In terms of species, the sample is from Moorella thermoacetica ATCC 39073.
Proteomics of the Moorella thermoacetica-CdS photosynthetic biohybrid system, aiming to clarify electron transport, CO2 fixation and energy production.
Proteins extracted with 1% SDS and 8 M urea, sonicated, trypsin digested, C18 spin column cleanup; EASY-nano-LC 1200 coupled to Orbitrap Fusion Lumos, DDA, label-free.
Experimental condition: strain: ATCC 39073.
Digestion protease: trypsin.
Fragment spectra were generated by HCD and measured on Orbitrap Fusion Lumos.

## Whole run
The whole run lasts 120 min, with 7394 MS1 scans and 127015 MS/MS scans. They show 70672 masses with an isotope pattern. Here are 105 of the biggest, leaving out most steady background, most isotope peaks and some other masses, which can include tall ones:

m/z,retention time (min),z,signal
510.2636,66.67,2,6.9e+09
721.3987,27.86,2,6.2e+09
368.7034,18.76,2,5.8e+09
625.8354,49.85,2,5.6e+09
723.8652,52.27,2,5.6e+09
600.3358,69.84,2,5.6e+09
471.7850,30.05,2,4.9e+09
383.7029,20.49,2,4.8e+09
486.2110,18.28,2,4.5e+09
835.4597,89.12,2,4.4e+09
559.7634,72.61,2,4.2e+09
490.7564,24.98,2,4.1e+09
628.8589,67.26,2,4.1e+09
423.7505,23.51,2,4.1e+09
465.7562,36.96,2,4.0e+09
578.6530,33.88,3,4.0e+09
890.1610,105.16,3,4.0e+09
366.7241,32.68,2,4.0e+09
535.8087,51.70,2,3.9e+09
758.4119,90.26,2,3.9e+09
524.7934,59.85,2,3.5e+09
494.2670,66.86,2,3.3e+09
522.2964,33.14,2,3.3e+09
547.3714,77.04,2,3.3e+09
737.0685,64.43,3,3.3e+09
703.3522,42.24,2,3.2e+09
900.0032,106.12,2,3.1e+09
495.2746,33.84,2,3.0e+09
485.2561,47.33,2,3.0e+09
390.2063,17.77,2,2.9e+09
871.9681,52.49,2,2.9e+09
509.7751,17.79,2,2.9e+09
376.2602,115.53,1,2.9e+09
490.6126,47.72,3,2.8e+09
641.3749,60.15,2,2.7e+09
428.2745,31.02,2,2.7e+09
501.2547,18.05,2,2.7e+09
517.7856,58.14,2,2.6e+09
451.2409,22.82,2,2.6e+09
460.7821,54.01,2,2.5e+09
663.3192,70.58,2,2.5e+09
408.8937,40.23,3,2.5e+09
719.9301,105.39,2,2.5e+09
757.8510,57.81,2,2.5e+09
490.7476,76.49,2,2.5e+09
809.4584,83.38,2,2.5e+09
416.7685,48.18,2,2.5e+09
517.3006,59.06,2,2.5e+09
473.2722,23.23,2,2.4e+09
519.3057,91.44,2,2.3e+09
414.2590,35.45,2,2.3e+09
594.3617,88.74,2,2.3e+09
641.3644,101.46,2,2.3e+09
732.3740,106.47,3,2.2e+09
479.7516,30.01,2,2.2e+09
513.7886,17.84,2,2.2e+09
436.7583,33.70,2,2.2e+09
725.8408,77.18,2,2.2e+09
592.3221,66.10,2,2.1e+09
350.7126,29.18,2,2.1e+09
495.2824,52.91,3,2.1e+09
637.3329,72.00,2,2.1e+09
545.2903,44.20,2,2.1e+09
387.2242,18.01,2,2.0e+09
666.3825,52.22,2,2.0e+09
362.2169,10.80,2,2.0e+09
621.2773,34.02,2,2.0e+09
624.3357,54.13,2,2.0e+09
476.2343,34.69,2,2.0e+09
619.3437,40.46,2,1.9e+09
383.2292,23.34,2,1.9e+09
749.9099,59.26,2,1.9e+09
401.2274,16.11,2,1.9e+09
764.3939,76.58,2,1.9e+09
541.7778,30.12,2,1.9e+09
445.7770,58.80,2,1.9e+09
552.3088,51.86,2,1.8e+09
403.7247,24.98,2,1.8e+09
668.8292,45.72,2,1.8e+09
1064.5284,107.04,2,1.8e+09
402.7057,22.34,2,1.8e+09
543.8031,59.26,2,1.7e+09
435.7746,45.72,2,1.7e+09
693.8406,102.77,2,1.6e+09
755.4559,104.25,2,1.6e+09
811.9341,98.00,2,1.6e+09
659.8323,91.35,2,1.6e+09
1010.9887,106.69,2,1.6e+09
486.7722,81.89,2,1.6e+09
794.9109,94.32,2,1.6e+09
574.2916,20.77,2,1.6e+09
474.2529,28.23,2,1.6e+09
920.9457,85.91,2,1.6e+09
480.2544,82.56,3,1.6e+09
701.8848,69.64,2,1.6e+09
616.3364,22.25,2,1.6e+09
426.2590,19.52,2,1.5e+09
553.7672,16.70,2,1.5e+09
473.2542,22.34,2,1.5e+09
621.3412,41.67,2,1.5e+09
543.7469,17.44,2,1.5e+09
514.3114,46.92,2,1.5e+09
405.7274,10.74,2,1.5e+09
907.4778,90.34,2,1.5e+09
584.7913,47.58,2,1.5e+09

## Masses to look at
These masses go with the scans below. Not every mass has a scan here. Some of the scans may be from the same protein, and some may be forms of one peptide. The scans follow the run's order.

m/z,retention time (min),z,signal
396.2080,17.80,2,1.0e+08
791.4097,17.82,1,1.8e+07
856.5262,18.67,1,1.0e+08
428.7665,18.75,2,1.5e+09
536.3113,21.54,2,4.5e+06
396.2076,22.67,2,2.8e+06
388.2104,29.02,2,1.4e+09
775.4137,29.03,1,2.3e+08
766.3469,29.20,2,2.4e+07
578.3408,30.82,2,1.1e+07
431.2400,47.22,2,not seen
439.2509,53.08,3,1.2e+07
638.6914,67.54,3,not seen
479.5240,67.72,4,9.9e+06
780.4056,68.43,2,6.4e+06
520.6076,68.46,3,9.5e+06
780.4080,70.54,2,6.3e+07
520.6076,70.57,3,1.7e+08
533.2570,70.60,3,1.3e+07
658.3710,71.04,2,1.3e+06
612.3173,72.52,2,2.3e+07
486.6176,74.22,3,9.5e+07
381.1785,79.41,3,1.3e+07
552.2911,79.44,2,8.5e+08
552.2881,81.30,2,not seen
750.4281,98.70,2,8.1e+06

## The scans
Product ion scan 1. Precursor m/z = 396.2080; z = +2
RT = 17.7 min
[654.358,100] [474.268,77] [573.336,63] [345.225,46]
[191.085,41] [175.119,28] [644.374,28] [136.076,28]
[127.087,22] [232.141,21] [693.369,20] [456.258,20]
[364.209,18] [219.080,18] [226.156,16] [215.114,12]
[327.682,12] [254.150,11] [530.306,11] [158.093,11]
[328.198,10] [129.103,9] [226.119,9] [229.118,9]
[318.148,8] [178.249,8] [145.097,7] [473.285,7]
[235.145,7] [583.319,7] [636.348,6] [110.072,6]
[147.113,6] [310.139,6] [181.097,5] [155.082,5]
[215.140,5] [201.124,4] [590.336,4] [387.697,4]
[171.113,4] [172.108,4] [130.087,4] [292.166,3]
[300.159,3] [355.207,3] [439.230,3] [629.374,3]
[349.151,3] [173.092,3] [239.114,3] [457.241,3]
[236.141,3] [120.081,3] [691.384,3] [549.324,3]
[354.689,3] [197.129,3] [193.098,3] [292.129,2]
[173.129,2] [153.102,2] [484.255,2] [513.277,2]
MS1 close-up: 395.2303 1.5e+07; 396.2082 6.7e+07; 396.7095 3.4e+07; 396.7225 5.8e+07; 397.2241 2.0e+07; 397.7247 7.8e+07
Putative IDs:
#1 M[+15.9949]AVELGR (confidence 0.99)
Source protein: Pyruvate, phosphate dikinase (Moth_0607, Q2RKV2)
Matched peaks: 474.268 is y4, 573.336 is y5, 345.225 is y3, 191.085 is a2, 175.119 is y1, 644.374 is y6, 232.141 is y2, 456.258 is y4-H2O, 364.209 is precursor-CH4SO^2+, 219.080 is b2, 215.114 is y2-NH3, 254.150 is b3-CH4SO, 158.093 is y1-NH3, 328.198 is y3-NH3, 229.118 is internal-VE, 318.148 is b3, 155.082 is b2-CH4SO, 201.124 is internal-VE-CO, 387.697 is precursor-NH3^2+, 171.113 is internal-AV, 300.159 is internal-AVE, 457.241 is y4-NH3

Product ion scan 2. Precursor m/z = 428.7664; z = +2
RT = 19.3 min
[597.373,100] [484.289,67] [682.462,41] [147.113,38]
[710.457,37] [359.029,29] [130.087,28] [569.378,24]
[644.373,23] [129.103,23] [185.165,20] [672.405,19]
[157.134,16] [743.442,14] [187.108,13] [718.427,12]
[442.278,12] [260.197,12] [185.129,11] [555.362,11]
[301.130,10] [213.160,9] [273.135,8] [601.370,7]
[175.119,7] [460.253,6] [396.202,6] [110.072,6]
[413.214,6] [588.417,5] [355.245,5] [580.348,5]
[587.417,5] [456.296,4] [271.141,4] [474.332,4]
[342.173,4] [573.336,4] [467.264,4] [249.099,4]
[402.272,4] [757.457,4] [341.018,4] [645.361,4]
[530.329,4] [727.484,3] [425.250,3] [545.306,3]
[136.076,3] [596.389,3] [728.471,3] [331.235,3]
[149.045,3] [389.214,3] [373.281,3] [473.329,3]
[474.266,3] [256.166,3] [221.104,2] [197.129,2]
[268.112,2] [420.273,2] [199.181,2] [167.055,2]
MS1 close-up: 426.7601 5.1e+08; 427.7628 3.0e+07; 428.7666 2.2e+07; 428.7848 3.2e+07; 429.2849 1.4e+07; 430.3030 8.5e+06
Putative IDs:
#1 LAAAQAALK (confidence 0.99)
Source protein: Pyruvate, phosphate dikinase (Moth_0607, Q2RKV2)
Matched peaks: 147.113 is y1, 130.087 is y1-NH3, 129.103 is y1-H2O, 672.405 is y7, 157.134 is a2, 743.442 is y8, 260.197 is y2, 185.129 is b2, 601.370 is y6, 271.141 is internal-AAQ, 402.272 is y4, 530.329 is y5, 331.235 is y3, 256.166 is b3
Probable co-eluting peptide: RVVELIK (2+, m/z 428.78): 355.245 is b3, 373.281 is y3, 484.289 is b4, 597.373 is b5, 710.457 is b6

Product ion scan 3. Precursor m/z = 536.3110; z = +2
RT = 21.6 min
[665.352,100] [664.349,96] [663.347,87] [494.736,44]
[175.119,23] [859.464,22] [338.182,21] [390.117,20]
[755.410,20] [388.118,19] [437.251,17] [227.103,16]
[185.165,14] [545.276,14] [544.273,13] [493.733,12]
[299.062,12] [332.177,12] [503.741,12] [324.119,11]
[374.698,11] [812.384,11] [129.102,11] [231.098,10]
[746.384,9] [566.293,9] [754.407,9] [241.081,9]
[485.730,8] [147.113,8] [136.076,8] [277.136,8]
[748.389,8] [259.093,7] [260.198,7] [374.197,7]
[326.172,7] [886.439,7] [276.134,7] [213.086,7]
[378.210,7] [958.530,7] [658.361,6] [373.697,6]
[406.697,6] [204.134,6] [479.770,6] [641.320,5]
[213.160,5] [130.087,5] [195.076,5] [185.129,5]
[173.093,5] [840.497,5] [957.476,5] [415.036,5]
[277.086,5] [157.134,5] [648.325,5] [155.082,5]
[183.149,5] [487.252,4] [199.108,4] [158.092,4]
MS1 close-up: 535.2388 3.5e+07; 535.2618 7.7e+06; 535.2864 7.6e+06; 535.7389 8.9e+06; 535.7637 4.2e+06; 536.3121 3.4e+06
Putative IDs:
#1 IVLDRDGVGK (confidence 0.70)
Source protein: Pyruvate, phosphate dikinase (Moth_0607, Q2RKV2), if the peptide is right
Matched peaks: 859.464 is y8, 185.165 is a2, 129.102 is y1-H2O, 746.384 is y7, 147.113 is y1, 958.530 is y9, 373.697 is y7^2+, 204.134 is y2, 479.770 is y9^2+, 213.160 is b2, 130.087 is y1-NH3

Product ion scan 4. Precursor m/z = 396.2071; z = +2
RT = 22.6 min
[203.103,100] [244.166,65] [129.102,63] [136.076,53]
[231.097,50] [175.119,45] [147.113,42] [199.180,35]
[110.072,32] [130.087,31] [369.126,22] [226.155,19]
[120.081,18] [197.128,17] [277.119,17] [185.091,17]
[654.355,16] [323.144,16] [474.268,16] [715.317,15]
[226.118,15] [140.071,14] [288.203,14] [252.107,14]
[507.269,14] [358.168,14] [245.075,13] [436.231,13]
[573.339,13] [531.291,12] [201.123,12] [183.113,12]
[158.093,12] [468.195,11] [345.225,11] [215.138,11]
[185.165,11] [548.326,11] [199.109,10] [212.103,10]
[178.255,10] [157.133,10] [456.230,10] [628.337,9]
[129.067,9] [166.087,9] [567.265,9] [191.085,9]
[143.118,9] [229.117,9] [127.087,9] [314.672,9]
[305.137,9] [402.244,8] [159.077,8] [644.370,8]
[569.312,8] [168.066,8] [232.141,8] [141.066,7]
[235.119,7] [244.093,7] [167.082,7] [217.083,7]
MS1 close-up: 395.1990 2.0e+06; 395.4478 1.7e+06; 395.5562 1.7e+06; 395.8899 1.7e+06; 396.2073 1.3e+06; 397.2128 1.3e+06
Same precursor as scan 1, but 5 min later. Shared peaks include that scan's y1, y2, y3, y4, y5 and y6.
Putative IDs:
#1 M[+15.9949]AVELGR (confidence 0.90)
Source protein: Pyruvate, phosphate dikinase (Moth_0607, Q2RKV2)
Matched peaks: 175.119 is y1, 474.268 is y4, 573.339 is y5, 158.093 is y1-NH3, 345.225 is y3, 191.085 is a2, 644.370 is y6, 232.141 is y2

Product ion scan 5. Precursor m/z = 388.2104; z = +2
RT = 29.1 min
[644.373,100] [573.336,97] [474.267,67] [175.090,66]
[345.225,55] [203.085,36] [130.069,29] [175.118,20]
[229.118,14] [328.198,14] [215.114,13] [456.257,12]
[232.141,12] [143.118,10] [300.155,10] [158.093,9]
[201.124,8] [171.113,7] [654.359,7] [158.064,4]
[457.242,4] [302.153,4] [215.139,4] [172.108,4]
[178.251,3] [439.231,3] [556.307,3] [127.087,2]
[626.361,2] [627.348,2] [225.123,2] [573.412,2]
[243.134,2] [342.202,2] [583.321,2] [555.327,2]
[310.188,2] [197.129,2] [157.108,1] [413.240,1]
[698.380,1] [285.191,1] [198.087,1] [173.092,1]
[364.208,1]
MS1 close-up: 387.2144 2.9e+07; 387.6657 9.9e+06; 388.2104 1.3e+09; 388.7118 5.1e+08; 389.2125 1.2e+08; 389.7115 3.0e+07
Against scan 4, this peptide measures about 15.99 Da lighter. Recurring here: scan 4's y1, y2, y3, y4, y5 and y6.
Putative IDs:
#1 MAVELGR (confidence 0.99)
Source protein: Pyruvate, phosphate dikinase (Moth_0607, Q2RKV2)
Matched peaks: 644.373 is y6, 573.336 is y5, 474.267 is y4, 175.090 is a2, 345.225 is y3, 203.085 is b2, 175.118 is y1, 229.118 is internal-VE, 328.198 is y3-NH3, 215.114 is y2-NH3, 456.257 is y4-H2O, 232.141 is y2, 143.118 is internal-AV-CO, 300.155 is internal-AVE, 158.093 is y1-NH3, 201.124 is internal-VE-CO, 171.113 is internal-AV, 457.242 is y4-NH3, 302.153 is b3, 215.139 is internal-EL-CO, 556.307 is y5-NH3, 626.361 is y6-H2O, 627.348 is y6-NH3, 225.123 is internal-EL-H2O, 243.134 is internal-EL, 342.202 is internal-VEL, 555.327 is y5-H2O, 157.108 is y1-H2O, 413.240 is internal-AVEL

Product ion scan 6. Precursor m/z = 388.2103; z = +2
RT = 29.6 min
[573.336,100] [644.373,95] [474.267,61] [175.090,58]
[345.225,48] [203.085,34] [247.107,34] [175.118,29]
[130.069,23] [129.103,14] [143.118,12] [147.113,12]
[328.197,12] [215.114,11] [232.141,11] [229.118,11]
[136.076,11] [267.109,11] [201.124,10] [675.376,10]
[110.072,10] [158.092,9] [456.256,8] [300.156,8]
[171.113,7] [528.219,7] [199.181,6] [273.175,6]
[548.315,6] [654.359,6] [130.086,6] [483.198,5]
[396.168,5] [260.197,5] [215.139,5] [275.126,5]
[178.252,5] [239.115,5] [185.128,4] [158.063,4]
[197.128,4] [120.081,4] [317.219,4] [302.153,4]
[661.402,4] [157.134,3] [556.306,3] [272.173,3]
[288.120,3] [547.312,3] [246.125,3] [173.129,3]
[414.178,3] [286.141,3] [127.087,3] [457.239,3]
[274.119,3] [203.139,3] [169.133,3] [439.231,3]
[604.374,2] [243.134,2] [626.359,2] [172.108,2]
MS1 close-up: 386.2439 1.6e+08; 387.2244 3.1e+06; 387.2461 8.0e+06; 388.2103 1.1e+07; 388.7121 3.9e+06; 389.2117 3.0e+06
The same precursor as scan 5 and at about the same time. Recurring here: that scan's b2, b3, y1, y2, y3, y4, y5 and y6.
Putative IDs:
#1 MAVELGR (confidence 0.99)
Source protein: Pyruvate, phosphate dikinase (Moth_0607, Q2RKV2)
Matched peaks: 573.336 is y5, 644.373 is y6, 474.267 is y4, 175.090 is a2, 345.225 is y3, 203.085 is b2, 175.118 is y1, 143.118 is internal-AV-CO, 328.197 is y3-NH3, 215.114 is y2-NH3, 232.141 is y2, 229.118 is internal-VE, 201.124 is internal-VE-CO, 158.092 is y1-NH3, 456.256 is y4-H2O, 300.156 is internal-AVE, 171.113 is internal-AV, 215.139 is internal-EL-CO, 302.153 is b3, 556.306 is y5-NH3, 457.239 is y4-NH3, 243.134 is internal-EL, 626.359 is y6-H2O

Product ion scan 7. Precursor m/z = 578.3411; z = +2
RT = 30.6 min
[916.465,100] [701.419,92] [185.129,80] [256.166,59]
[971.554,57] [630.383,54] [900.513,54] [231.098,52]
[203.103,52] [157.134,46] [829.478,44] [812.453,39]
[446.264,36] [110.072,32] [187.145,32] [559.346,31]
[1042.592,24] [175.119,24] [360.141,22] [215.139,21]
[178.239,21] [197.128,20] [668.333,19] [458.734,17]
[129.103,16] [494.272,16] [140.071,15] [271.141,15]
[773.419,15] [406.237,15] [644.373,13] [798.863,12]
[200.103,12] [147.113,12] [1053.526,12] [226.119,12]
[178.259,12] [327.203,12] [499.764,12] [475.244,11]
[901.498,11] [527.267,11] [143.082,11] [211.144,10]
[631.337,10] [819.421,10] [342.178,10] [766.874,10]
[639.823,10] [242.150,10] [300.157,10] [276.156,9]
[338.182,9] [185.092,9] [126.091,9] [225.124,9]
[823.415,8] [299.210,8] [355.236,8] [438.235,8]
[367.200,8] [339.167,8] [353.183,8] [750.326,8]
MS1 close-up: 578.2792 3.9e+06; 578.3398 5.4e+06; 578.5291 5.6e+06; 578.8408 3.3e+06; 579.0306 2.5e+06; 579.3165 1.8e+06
Relative to scan 2, the neutral mass is about 299.15 Da heavier. The peaks in common include that scan's b2, b3 and y1. Shifted by that mass: that scan's y2 to 559.346 (y4 here), y3 to 630.383 (y5 here), y4 to 701.419 (y6 here), y5 to 829.478 (y7 here), y6 to 900.513 (y8 here).
Putative IDs:
#1 LAAAQAALK[+42.0106]EK (confidence 0.90)
Source protein: Pyruvate, phosphate dikinase (Moth_0607, Q2RKV2)
Matched peaks: 701.419 is y6, 185.129 is b2, 256.166 is b3, 971.554 is y9, 630.383 is y5, 900.513 is y8, 157.134 is a2, 829.478 is y7, 812.453 is y7-NH3, 446.264 is y3, 559.346 is y4, 1042.592 is y10, 129.103 is y1-H2O, 271.141 is internal-AAQ, 406.237 is y7-H2O^2+, 200.103 is internal-AQ, 147.113 is y1, 327.203 is b4, 143.082 is internal-AA, 342.178 is internal-AAAQ, 300.157 is internal-K[+42.0106]E, 276.156 is y2, 126.091 is imm K(ac)-NH3, 299.210 is a4, 355.236 is internal-ALK[+42.0106], 438.235 is b5-NH3

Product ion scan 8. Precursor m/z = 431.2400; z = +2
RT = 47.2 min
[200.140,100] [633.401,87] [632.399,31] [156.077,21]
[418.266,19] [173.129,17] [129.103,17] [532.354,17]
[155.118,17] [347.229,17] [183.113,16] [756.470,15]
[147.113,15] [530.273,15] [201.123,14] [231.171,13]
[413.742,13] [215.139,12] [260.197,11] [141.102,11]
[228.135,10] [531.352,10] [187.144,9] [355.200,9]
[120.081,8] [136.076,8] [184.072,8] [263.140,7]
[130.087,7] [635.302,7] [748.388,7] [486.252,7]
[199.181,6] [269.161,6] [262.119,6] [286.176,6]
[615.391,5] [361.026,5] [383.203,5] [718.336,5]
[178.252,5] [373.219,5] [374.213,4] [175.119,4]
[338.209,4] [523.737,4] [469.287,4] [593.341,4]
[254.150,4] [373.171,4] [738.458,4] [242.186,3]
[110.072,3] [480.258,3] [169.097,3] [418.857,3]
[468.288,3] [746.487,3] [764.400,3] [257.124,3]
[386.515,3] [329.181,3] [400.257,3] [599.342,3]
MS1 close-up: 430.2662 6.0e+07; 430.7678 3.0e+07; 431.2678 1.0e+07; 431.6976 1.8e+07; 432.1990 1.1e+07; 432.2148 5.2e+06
Putative IDs:
#1 LLMDEIK (confidence 0.80)
Matched peaks: 129.103 is y1-H2O, 147.113 is y1, 260.197 is y2, 130.087 is y1-NH3, 635.302 is y5, 748.388 is y6, 486.252 is y4-H2O, 199.181 is a2, 242.186 is y2-H2O

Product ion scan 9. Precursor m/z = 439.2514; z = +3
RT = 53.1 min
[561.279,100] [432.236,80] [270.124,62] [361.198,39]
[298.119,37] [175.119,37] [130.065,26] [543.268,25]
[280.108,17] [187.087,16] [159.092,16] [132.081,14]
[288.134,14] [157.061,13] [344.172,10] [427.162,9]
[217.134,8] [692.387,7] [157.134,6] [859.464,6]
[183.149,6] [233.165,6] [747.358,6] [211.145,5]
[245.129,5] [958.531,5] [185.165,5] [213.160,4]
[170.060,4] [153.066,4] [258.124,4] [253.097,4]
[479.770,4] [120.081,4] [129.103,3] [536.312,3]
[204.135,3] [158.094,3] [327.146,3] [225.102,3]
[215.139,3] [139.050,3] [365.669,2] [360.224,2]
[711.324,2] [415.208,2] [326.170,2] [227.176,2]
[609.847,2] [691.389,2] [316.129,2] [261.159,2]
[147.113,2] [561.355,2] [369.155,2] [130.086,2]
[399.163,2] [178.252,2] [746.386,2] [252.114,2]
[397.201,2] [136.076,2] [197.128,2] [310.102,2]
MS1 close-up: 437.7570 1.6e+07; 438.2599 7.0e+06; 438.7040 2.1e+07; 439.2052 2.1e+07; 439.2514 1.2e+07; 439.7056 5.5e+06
Putative IDs:
#1 PFIVLDRDGVGK (confidence 0.90)
Source protein: Pyruvate, phosphate dikinase (Moth_0607, Q2RKV2)
Matched peaks: 217.134 is a2, 859.464 is y8, 245.129 is b2, 958.531 is y9, 479.770 is y9^2+, 120.081 is imm F, 129.103 is y1-H2O, 536.312 is y10^2+, 204.135 is y2, 360.224 is y4, 609.847 is y11^2+, 147.113 is y1, 130.086 is y1-NH3, 746.386 is y7

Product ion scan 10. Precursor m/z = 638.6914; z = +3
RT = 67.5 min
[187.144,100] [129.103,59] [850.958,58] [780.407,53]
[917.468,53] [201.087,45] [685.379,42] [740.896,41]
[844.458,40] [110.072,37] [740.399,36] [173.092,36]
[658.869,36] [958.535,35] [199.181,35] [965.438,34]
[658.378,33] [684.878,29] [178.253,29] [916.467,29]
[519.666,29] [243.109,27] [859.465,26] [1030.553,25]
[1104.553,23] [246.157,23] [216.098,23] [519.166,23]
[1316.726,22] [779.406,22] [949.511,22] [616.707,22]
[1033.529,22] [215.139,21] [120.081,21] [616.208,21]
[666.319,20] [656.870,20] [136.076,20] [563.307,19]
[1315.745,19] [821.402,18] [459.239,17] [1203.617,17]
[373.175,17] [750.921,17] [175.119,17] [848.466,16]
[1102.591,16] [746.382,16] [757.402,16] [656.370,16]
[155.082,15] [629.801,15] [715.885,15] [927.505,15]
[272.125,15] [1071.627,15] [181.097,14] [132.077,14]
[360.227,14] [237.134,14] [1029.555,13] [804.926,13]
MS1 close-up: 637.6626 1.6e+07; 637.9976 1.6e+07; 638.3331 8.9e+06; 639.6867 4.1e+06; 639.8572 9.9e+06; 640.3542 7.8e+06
Compared with scan 9, this peptide measures about 598.32 Da heavier. Shared peaks include that scan's y4, y7, y8 and y9.
Putative IDs:
#1 ILKEDPFIVLDRDGVGK (confidence 0.90)
Source protein: Pyruvate, phosphate dikinase (Moth_0607, Q2RKV2)
Matched peaks: 129.103 is y1-H2O, 780.407 is y14^2+, 844.458 is y15^2+, 958.535 is y9, 199.181 is a2, 658.378 is y12^2+, 859.465 is y8, 120.081 is imm F, 563.307 is y15^3+, 1315.745 is y12, 746.382 is y7, 715.885 is y13^2+, 1071.627 is y10, 360.227 is y4
Probable co-eluting peptide: AESQQGPLAIHLEFQSR (3+, m/z 637.66): 175.119 is y1, 201.087 is b2, 666.319 is y5, 779.406 is y6, 916.467 is y7, 1029.555 is y8

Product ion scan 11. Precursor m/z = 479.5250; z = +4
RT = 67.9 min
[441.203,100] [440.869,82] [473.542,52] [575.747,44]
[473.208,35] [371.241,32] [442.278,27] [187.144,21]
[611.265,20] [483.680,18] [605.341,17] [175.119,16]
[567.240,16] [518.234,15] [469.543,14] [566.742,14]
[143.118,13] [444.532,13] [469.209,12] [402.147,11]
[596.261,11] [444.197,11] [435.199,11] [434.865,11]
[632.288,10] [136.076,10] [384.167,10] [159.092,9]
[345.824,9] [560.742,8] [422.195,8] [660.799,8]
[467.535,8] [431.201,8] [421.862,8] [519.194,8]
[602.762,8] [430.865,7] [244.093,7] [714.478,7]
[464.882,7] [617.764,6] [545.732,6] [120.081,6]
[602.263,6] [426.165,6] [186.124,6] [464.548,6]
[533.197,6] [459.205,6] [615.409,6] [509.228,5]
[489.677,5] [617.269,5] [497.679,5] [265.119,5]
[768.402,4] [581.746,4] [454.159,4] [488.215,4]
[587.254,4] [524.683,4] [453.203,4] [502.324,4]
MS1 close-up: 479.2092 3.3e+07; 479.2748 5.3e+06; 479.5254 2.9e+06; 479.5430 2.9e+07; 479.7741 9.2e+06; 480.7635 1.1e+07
Putative IDs:
#1 ILKEDPFIVLDRDGVGK with an M+1 precursor (confidence 0.40)
Source protein: Pyruvate, phosphate dikinase (Moth_0607, Q2RKV2), if the peptide is right
Matched peaks: 120.081 is imm F, 186.124 is y2-H2O

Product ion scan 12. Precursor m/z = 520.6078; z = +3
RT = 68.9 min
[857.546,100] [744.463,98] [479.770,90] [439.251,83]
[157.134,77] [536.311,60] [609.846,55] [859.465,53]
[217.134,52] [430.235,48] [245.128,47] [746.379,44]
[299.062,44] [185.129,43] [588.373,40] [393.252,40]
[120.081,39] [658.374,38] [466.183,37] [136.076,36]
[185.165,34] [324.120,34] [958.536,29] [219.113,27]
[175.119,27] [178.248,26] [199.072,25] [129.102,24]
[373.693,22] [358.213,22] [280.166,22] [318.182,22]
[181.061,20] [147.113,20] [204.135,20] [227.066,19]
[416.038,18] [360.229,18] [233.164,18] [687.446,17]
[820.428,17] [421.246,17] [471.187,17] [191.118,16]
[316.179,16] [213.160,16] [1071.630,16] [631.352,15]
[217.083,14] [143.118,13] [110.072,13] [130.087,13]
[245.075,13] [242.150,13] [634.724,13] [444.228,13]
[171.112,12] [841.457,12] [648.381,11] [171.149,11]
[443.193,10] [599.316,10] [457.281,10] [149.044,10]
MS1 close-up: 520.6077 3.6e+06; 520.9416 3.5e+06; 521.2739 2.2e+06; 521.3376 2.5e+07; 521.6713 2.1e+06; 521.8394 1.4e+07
Against scan 9, this peptide measures about 244.07 Da heavier. Recurring here: scan 9's y2, y4, y7, y8, y9, y9^2+, y10^2+ and y11^2+.
Putative IDs:
#1 EDPFIVLDRDGVGK (confidence 0.99)
Source protein: Pyruvate, phosphate dikinase (Moth_0607, Q2RKV2)
Matched peaks: 479.770 is y9^2+, 439.251 is y12^3+, 536.311 is y10^2+, 609.846 is y11^2+, 859.465 is y8, 430.235 is y8^2+, 746.379 is y7, 120.081 is imm F, 658.374 is y12^2+, 324.120 is b3-H2O, 958.536 is y9, 129.102 is y1-H2O, 373.693 is y7^2+, 358.213 is internal-PFI, 147.113 is y1, 204.135 is y2, 227.066 is b2-H2O, 360.229 is y4, 471.187 is b4-H2O, 316.179 is y6^2+, 631.352 is y6, 217.083 is a2, 130.087 is y1-NH3, 245.075 is b2, 841.457 is y8-H2O, 457.281 is internal-PFIV

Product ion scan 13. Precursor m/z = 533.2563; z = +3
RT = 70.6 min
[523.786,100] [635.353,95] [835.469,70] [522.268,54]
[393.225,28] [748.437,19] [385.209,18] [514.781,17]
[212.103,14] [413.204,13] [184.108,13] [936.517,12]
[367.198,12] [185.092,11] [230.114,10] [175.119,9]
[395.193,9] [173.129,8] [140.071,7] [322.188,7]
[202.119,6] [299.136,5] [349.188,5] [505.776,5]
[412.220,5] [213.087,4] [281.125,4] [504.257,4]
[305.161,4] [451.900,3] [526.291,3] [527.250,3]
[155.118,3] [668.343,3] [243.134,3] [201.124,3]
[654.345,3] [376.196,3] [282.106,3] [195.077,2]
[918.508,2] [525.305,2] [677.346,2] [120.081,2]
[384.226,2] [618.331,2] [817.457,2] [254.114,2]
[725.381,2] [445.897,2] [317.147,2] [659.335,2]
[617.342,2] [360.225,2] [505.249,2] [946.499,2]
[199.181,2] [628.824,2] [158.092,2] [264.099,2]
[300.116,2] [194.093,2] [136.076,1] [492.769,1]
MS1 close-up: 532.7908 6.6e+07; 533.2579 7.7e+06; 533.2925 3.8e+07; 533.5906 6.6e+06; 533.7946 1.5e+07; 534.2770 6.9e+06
Putative IDs:
#1 EDPFIVLDRDGVGK, carrying a calcium ion in place of two protons (+37.947 Da) at an undetermined site (confidence 0.30)
Source protein: Pyruvate, phosphate dikinase (Moth_0607, Q2RKV2), if the peptide is right
Matched peaks: 451.900 is y12^3+, 527.250 is precursor-H2O^3+, 668.343 is y12-H2O^2+, 677.346 is y12^2+, 120.081 is imm F, 360.225 is y4, 628.824 is y11^2+

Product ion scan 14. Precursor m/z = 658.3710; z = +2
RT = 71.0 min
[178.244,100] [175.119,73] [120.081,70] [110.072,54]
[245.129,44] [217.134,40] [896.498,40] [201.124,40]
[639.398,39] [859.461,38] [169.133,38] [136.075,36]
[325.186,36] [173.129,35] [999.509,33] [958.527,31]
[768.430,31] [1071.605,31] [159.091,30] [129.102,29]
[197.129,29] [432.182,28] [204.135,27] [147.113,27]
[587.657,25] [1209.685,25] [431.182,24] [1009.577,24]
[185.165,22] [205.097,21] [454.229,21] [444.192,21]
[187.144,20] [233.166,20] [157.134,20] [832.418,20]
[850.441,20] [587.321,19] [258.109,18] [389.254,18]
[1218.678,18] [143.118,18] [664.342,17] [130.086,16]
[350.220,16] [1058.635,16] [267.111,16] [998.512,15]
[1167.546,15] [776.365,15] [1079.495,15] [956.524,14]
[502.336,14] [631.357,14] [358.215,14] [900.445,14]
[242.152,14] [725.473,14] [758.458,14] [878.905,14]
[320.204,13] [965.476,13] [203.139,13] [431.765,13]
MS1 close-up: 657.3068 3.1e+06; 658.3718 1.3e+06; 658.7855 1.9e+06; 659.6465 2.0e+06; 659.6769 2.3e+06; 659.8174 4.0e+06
Same neutral mass as scan 9, at another charge, but 18 min later. Shared peaks include scan 9's b2, y1, y2, y8 and y9.
Putative IDs:
#1 PFIVLDRDGVGK (confidence 0.99)
Source protein: Pyruvate, phosphate dikinase (Moth_0607, Q2RKV2)
Matched peaks: 120.081 is imm F, 245.129 is b2, 217.134 is a2, 859.461 is y8, 958.527 is y9, 1071.605 is y10, 129.102 is y1-H2O, 204.135 is y2, 147.113 is y1, 1218.678 is y11, 130.086 is y1-NH3, 956.524 is b8, 631.357 is y6, 358.215 is b3

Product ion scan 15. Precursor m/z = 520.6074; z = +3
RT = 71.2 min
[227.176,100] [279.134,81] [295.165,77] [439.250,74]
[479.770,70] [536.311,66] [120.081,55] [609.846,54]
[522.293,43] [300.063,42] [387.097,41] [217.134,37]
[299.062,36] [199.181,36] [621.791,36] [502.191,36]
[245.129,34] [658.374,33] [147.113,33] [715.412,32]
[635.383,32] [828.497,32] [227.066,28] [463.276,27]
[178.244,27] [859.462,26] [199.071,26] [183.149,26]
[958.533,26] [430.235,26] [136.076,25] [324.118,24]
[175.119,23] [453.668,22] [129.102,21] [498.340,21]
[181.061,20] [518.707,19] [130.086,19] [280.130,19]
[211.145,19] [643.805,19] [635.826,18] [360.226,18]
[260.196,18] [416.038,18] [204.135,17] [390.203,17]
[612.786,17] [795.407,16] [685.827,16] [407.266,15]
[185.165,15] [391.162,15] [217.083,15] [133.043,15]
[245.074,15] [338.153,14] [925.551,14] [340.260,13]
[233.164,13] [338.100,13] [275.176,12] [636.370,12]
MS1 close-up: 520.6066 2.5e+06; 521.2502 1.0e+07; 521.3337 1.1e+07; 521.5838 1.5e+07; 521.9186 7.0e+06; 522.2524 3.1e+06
Same precursor as scan 12, but 2 min later. Shared peaks include scan 12's y8, y8^2+, y9, y9^2+, y10^2+, y11^2+, y12^2+ and y12^3+.
Putative IDs:
#1 EDPFIVLDRDGVGK (confidence 0.99)
Source protein: Pyruvate, phosphate dikinase (Moth_0607, Q2RKV2)
Matched peaks: 439.250 is y12^3+, 479.770 is y9^2+, 536.311 is y10^2+, 120.081 is imm F, 609.846 is y11^2+, 658.374 is y12^2+, 147.113 is y1, 227.066 is b2-H2O, 859.462 is y8, 958.533 is y9, 430.235 is y8^2+, 324.118 is b3-H2O, 129.102 is y1-H2O, 130.086 is y1-NH3, 360.226 is y4, 204.135 is y2, 217.083 is a2, 245.074 is b2

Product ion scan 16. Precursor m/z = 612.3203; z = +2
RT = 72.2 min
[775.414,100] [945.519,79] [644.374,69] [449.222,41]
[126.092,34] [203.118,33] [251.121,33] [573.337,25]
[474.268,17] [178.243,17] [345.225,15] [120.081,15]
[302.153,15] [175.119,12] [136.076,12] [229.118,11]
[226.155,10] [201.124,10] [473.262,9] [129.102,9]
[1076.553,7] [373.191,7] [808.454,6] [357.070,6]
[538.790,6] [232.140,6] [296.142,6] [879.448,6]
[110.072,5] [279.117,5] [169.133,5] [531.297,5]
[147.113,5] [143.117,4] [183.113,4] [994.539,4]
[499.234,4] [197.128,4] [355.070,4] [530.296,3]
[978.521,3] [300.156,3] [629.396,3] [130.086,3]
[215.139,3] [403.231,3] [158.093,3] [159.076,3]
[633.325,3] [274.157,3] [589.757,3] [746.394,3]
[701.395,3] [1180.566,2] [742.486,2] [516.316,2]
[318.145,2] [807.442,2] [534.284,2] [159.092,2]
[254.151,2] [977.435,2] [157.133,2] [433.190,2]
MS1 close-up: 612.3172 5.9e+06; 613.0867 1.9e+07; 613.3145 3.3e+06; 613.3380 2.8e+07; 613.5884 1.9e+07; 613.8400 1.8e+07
Against scan 5, this peptide measures about 448.22 Da heavier. The peaks in common include scan 5's y1, y2, y3, y4, y5 and y6.
Putative IDs:
#1 FMK[+42.0106]MAVELGR (confidence 0.90)
Source protein: Pyruvate, phosphate dikinase (Moth_0607, Q2RKV2)
Matched peaks: 775.414 is y7, 945.519 is y8, 644.374 is y6, 449.222 is b3, 126.092 is imm K(ac)-NH3, 251.121 is a2, 573.337 is y5, 474.268 is y4, 345.225 is y3, 120.081 is imm F, 302.153 is internal-MK[+42.0106], 175.119 is y1, 229.118 is internal-VE, 201.124 is internal-VE-CO, 473.262 is y8^2+, 1076.553 is y9, 373.191 is internal-K[+42.0106]MA, 232.140 is y2, 279.117 is b2, 143.117 is imm K(ac), 300.156 is internal-AVE, 158.093 is y1-NH3, 274.157 is internal-MK[+42.0106]-CO

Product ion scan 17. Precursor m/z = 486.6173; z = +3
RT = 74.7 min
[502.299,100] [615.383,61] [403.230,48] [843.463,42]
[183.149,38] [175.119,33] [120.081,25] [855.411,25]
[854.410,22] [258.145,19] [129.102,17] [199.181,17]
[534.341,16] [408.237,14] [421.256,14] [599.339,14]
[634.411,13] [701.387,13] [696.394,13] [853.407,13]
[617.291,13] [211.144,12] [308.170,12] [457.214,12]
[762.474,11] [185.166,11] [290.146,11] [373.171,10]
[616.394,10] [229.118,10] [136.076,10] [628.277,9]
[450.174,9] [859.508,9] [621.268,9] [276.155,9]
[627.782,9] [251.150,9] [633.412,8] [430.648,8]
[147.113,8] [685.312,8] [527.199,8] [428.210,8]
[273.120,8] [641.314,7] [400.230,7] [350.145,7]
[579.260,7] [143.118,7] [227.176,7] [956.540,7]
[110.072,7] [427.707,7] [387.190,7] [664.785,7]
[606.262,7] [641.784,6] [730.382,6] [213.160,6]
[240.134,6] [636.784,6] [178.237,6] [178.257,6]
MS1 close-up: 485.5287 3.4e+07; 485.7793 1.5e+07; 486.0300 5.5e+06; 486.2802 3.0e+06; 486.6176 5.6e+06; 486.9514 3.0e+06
Putative IDs:
#1 ILKEDPFIVLDR (confidence 0.99)
Source protein: Pyruvate, phosphate dikinase (Moth_0607, Q2RKV2)
Matched peaks: 502.299 is y4, 615.383 is y5, 403.230 is y3, 843.463 is b7, 175.119 is y1, 120.081 is imm F, 258.145 is internal-KE, 199.181 is a2, 599.339 is b5, 696.394 is b6, 185.166 is internal-IV-CO, 290.146 is y2, 373.171 is internal-KED, 229.118 is internal-LD, 859.508 is y7, 273.120 is y2-NH3, 227.176 is b2, 956.540 is b8, 213.160 is internal-IV, 240.134 is internal-KE-H2O

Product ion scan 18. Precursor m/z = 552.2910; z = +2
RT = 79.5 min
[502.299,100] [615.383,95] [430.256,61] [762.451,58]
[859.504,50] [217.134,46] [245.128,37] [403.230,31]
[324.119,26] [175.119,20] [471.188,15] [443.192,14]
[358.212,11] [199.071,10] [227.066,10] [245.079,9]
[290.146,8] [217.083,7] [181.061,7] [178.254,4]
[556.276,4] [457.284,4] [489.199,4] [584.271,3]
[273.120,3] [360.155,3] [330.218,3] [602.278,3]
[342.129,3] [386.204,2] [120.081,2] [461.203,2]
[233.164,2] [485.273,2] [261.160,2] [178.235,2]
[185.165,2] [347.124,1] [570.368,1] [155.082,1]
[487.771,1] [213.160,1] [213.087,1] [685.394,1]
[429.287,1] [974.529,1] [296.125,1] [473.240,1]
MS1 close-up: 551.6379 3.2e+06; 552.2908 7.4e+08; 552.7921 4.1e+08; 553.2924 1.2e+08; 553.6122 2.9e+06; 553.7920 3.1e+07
Against scan 17, this peptide measures about 354.26 Da lighter. The peaks in common include that scan's y1, y2, y3, y4, y5 and y7. Moved by the same mass: scan 17's b5 to 245.079 (b2 here), b6 to 342.129 (b3 here), b7 to 489.199 (b4 here), b8 to 602.278 (b5 here).
Putative IDs:
#1 EDPFIVLDR (confidence 0.99)
Source protein: Pyruvate, phosphate dikinase (Moth_0607, Q2RKV2)
Matched peaks: 502.299 is y4, 615.383 is y5, 430.256 is y7^2+, 762.451 is y6, 859.504 is y7, 217.134 is internal-PF-CO, 245.128 is internal-PF, 403.230 is y3, 324.119 is b3-H2O, 175.119 is y1, 471.188 is b4-H2O, 358.212 is internal-PFI, 227.066 is b2-H2O, 245.079 is b2, 290.146 is y2, 217.083 is a2, 457.284 is internal-PFIV, 489.199 is b4, 584.271 is b5-H2O, 273.120 is y2-NH3, 360.155 is internal-DPF, 602.278 is b5, 342.129 is b3, 386.204 is y3-NH3, 120.081 is imm F, 461.203 is a4, 233.164 is internal-FI-CO, 485.273 is y4-NH3, 261.160 is internal-FI, 185.165 is internal-IV-CO, 570.368 is internal-PFIVL, 487.771 is y8^2+, 213.160 is internal-IV, 213.087 is internal-DP, 685.394 is internal-PFIVLD, 974.529 is y8, 473.240 is internal-DPFI

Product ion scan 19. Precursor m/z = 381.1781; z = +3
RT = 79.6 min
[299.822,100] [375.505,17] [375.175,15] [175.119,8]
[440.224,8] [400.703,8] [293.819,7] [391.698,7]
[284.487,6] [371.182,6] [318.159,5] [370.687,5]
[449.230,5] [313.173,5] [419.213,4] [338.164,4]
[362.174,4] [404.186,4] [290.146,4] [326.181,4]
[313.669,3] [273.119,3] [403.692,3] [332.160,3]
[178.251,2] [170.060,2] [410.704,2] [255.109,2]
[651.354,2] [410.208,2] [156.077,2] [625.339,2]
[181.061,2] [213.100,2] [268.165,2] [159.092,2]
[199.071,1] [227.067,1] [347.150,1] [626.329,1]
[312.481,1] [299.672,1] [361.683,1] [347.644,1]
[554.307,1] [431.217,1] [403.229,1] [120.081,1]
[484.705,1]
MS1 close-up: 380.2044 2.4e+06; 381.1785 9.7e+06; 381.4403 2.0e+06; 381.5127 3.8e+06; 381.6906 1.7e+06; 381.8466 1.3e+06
Putative IDs: unidentified

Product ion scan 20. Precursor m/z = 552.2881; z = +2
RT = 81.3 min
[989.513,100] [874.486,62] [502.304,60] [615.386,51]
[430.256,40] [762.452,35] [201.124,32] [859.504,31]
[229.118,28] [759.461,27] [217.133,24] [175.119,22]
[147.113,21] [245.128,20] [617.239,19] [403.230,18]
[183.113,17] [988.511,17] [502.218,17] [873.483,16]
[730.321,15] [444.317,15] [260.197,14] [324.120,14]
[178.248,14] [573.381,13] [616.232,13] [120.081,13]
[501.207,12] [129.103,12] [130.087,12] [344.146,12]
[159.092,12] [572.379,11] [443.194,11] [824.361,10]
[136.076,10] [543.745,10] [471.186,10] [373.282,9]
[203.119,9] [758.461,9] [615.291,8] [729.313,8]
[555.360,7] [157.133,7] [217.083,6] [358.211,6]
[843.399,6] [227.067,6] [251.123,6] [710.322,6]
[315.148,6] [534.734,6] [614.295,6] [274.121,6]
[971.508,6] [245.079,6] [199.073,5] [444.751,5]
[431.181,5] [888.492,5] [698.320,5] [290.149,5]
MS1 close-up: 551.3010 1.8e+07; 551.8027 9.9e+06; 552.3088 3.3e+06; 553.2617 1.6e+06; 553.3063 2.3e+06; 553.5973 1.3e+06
The same precursor as scan 18, but 2 min later. Recurring here: scan 18's y1, y2, y3, y4, y5, y6, y7 and y7^2+.
Putative IDs:
#1 EDPFIVLDR (confidence 0.90)
Source protein: Pyruvate, phosphate dikinase (Moth_0607, Q2RKV2)
Matched peaks: 502.304 is y4, 615.386 is y5, 430.256 is y7^2+, 762.452 is y6, 859.504 is y7, 175.119 is y1, 403.230 is y3, 324.120 is b3-H2O, 120.081 is imm F, 471.186 is b4-H2O, 217.083 is a2, 358.211 is internal-PFI, 227.067 is b2-H2O, 245.079 is b2, 290.149 is y2
Probable co-eluting peptide: IDDWQALIK (2+, m/z 551.30): 147.113 is y1, 229.118 is b2, 260.197 is y2, 344.146 is b3, 373.282 is y3, 444.317 is y4, 572.379 is y5, 758.461 is y6, 873.483 is y7, 988.511 is y8

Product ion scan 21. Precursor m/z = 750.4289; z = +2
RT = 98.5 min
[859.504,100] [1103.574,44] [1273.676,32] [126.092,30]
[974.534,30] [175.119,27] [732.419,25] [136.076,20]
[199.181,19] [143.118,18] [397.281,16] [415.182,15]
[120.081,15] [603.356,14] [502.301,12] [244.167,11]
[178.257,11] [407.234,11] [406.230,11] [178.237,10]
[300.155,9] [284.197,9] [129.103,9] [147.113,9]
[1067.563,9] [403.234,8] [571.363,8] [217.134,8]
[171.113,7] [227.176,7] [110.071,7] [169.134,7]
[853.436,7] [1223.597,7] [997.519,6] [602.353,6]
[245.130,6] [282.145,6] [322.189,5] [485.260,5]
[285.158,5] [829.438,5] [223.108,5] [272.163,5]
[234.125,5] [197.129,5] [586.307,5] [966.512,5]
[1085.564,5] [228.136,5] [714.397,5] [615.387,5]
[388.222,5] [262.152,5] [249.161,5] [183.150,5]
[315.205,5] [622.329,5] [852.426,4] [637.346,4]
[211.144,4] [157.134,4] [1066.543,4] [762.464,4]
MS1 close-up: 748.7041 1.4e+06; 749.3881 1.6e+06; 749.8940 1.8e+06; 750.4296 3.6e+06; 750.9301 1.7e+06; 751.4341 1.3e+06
Compared with scan 17, the neutral mass is about 42.01 Da heavier. The peaks in common include that scan's b2, y1, y3, y4, y5 and y7.
Putative IDs:
#1 ILK[+42.0106]EDPFIVLDR (confidence 0.90)
Source protein: Pyruvate, phosphate dikinase (Moth_0607, Q2RKV2)
Matched peaks: 859.504 is y7, 1103.574 is y9, 1273.676 is y10, 126.092 is imm K(ac)-NH3, 974.534 is y8, 175.119 is y1, 199.181 is a2, 143.118 is imm K(ac), 397.281 is b3, 415.182 is internal-K[+42.0106]ED, 120.081 is imm F, 502.301 is y4, 300.155 is internal-K[+42.0106]E, 284.197 is internal-LK[+42.0106], 403.234 is y3, 217.134 is internal-PF-CO, 227.176 is b2, 245.130 is internal-PF, 282.145 is internal-K[+42.0106]E-H2O, 272.163 is internal-K[+42.0106]E-CO, 1085.564 is y9-H2O, 615.387 is y5, 637.346 is y10^2+

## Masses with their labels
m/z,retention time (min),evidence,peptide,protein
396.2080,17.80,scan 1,M[+15.9949]AVELGR,"Pyruvate, phosphate dikinase (Q2RKV2)"
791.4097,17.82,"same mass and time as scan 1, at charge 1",M[+15.9949]AVELGR,"Pyruvate, phosphate dikinase (Q2RKV2)"
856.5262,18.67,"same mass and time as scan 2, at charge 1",LAAAQAALK,"Pyruvate, phosphate dikinase (Q2RKV2)"
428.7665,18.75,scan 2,LAAAQAALK,"Pyruvate, phosphate dikinase (Q2RKV2)"
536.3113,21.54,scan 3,IVLDRDGVGK (uncertain),"Pyruvate, phosphate dikinase (Q2RKV2), if the peptide is right"
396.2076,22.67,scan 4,M[+15.9949]AVELGR,"Pyruvate, phosphate dikinase (Q2RKV2)"
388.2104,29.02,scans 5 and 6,MAVELGR,"Pyruvate, phosphate dikinase (Q2RKV2)"
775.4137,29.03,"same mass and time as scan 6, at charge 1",MAVELGR,"Pyruvate, phosphate dikinase (Q2RKV2)"
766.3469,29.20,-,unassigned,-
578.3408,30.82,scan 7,LAAAQAALK[+42.0106]EK,"Pyruvate, phosphate dikinase (Q2RKV2)"
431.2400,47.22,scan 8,LLMDEIK (uncertain),-
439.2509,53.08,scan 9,PFIVLDRDGVGK,"Pyruvate, phosphate dikinase (Q2RKV2)"
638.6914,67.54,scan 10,ILKEDPFIVLDRDGVGK,"Pyruvate, phosphate dikinase (Q2RKV2)"
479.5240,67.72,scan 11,ILKEDPFIVLDRDGVGK with an M+1 precursor (only a guess),"Pyruvate, phosphate dikinase (Q2RKV2), if the peptide is right"
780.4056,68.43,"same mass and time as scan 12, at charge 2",EDPFIVLDRDGVGK,"Pyruvate, phosphate dikinase (Q2RKV2)"
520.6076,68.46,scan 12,EDPFIVLDRDGVGK,"Pyruvate, phosphate dikinase (Q2RKV2)"
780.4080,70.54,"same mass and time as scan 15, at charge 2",EDPFIVLDRDGVGK,"Pyruvate, phosphate dikinase (Q2RKV2)"
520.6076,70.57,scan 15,EDPFIVLDRDGVGK,"Pyruvate, phosphate dikinase (Q2RKV2)"
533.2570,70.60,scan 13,EDPFIVLDRDGVGK + a calcium ion in place of two protons (+37.947 Da) (site open) (only a guess),"Pyruvate, phosphate dikinase (Q2RKV2), if the peptide is right"
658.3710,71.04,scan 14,PFIVLDRDGVGK,"Pyruvate, phosphate dikinase (Q2RKV2)"
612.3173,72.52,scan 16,FMK[+42.0106]MAVELGR,"Pyruvate, phosphate dikinase (Q2RKV2)"
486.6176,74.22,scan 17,ILKEDPFIVLDR,"Pyruvate, phosphate dikinase (Q2RKV2)"
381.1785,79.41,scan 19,unassigned,-
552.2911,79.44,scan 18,EDPFIVLDR,"Pyruvate, phosphate dikinase (Q2RKV2)"
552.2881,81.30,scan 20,EDPFIVLDR,"Pyruvate, phosphate dikinase (Q2RKV2)"
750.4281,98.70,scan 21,ILK[+42.0106]EDPFIVLDR,"Pyruvate, phosphate dikinase (Q2RKV2)"

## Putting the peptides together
- Scans 1, 2, 4, 5, 6, 7, 9, 10, 12, 14, 15, 16, 17, 18, 20 and 21: 9 peptides of Pyruvate, phosphate dikinase (Moth_0607, Q2RKV2). These scans cover residues 801-827 and 871-881 of its 884 residues. Scans 3, 11 and 13 may belong here too.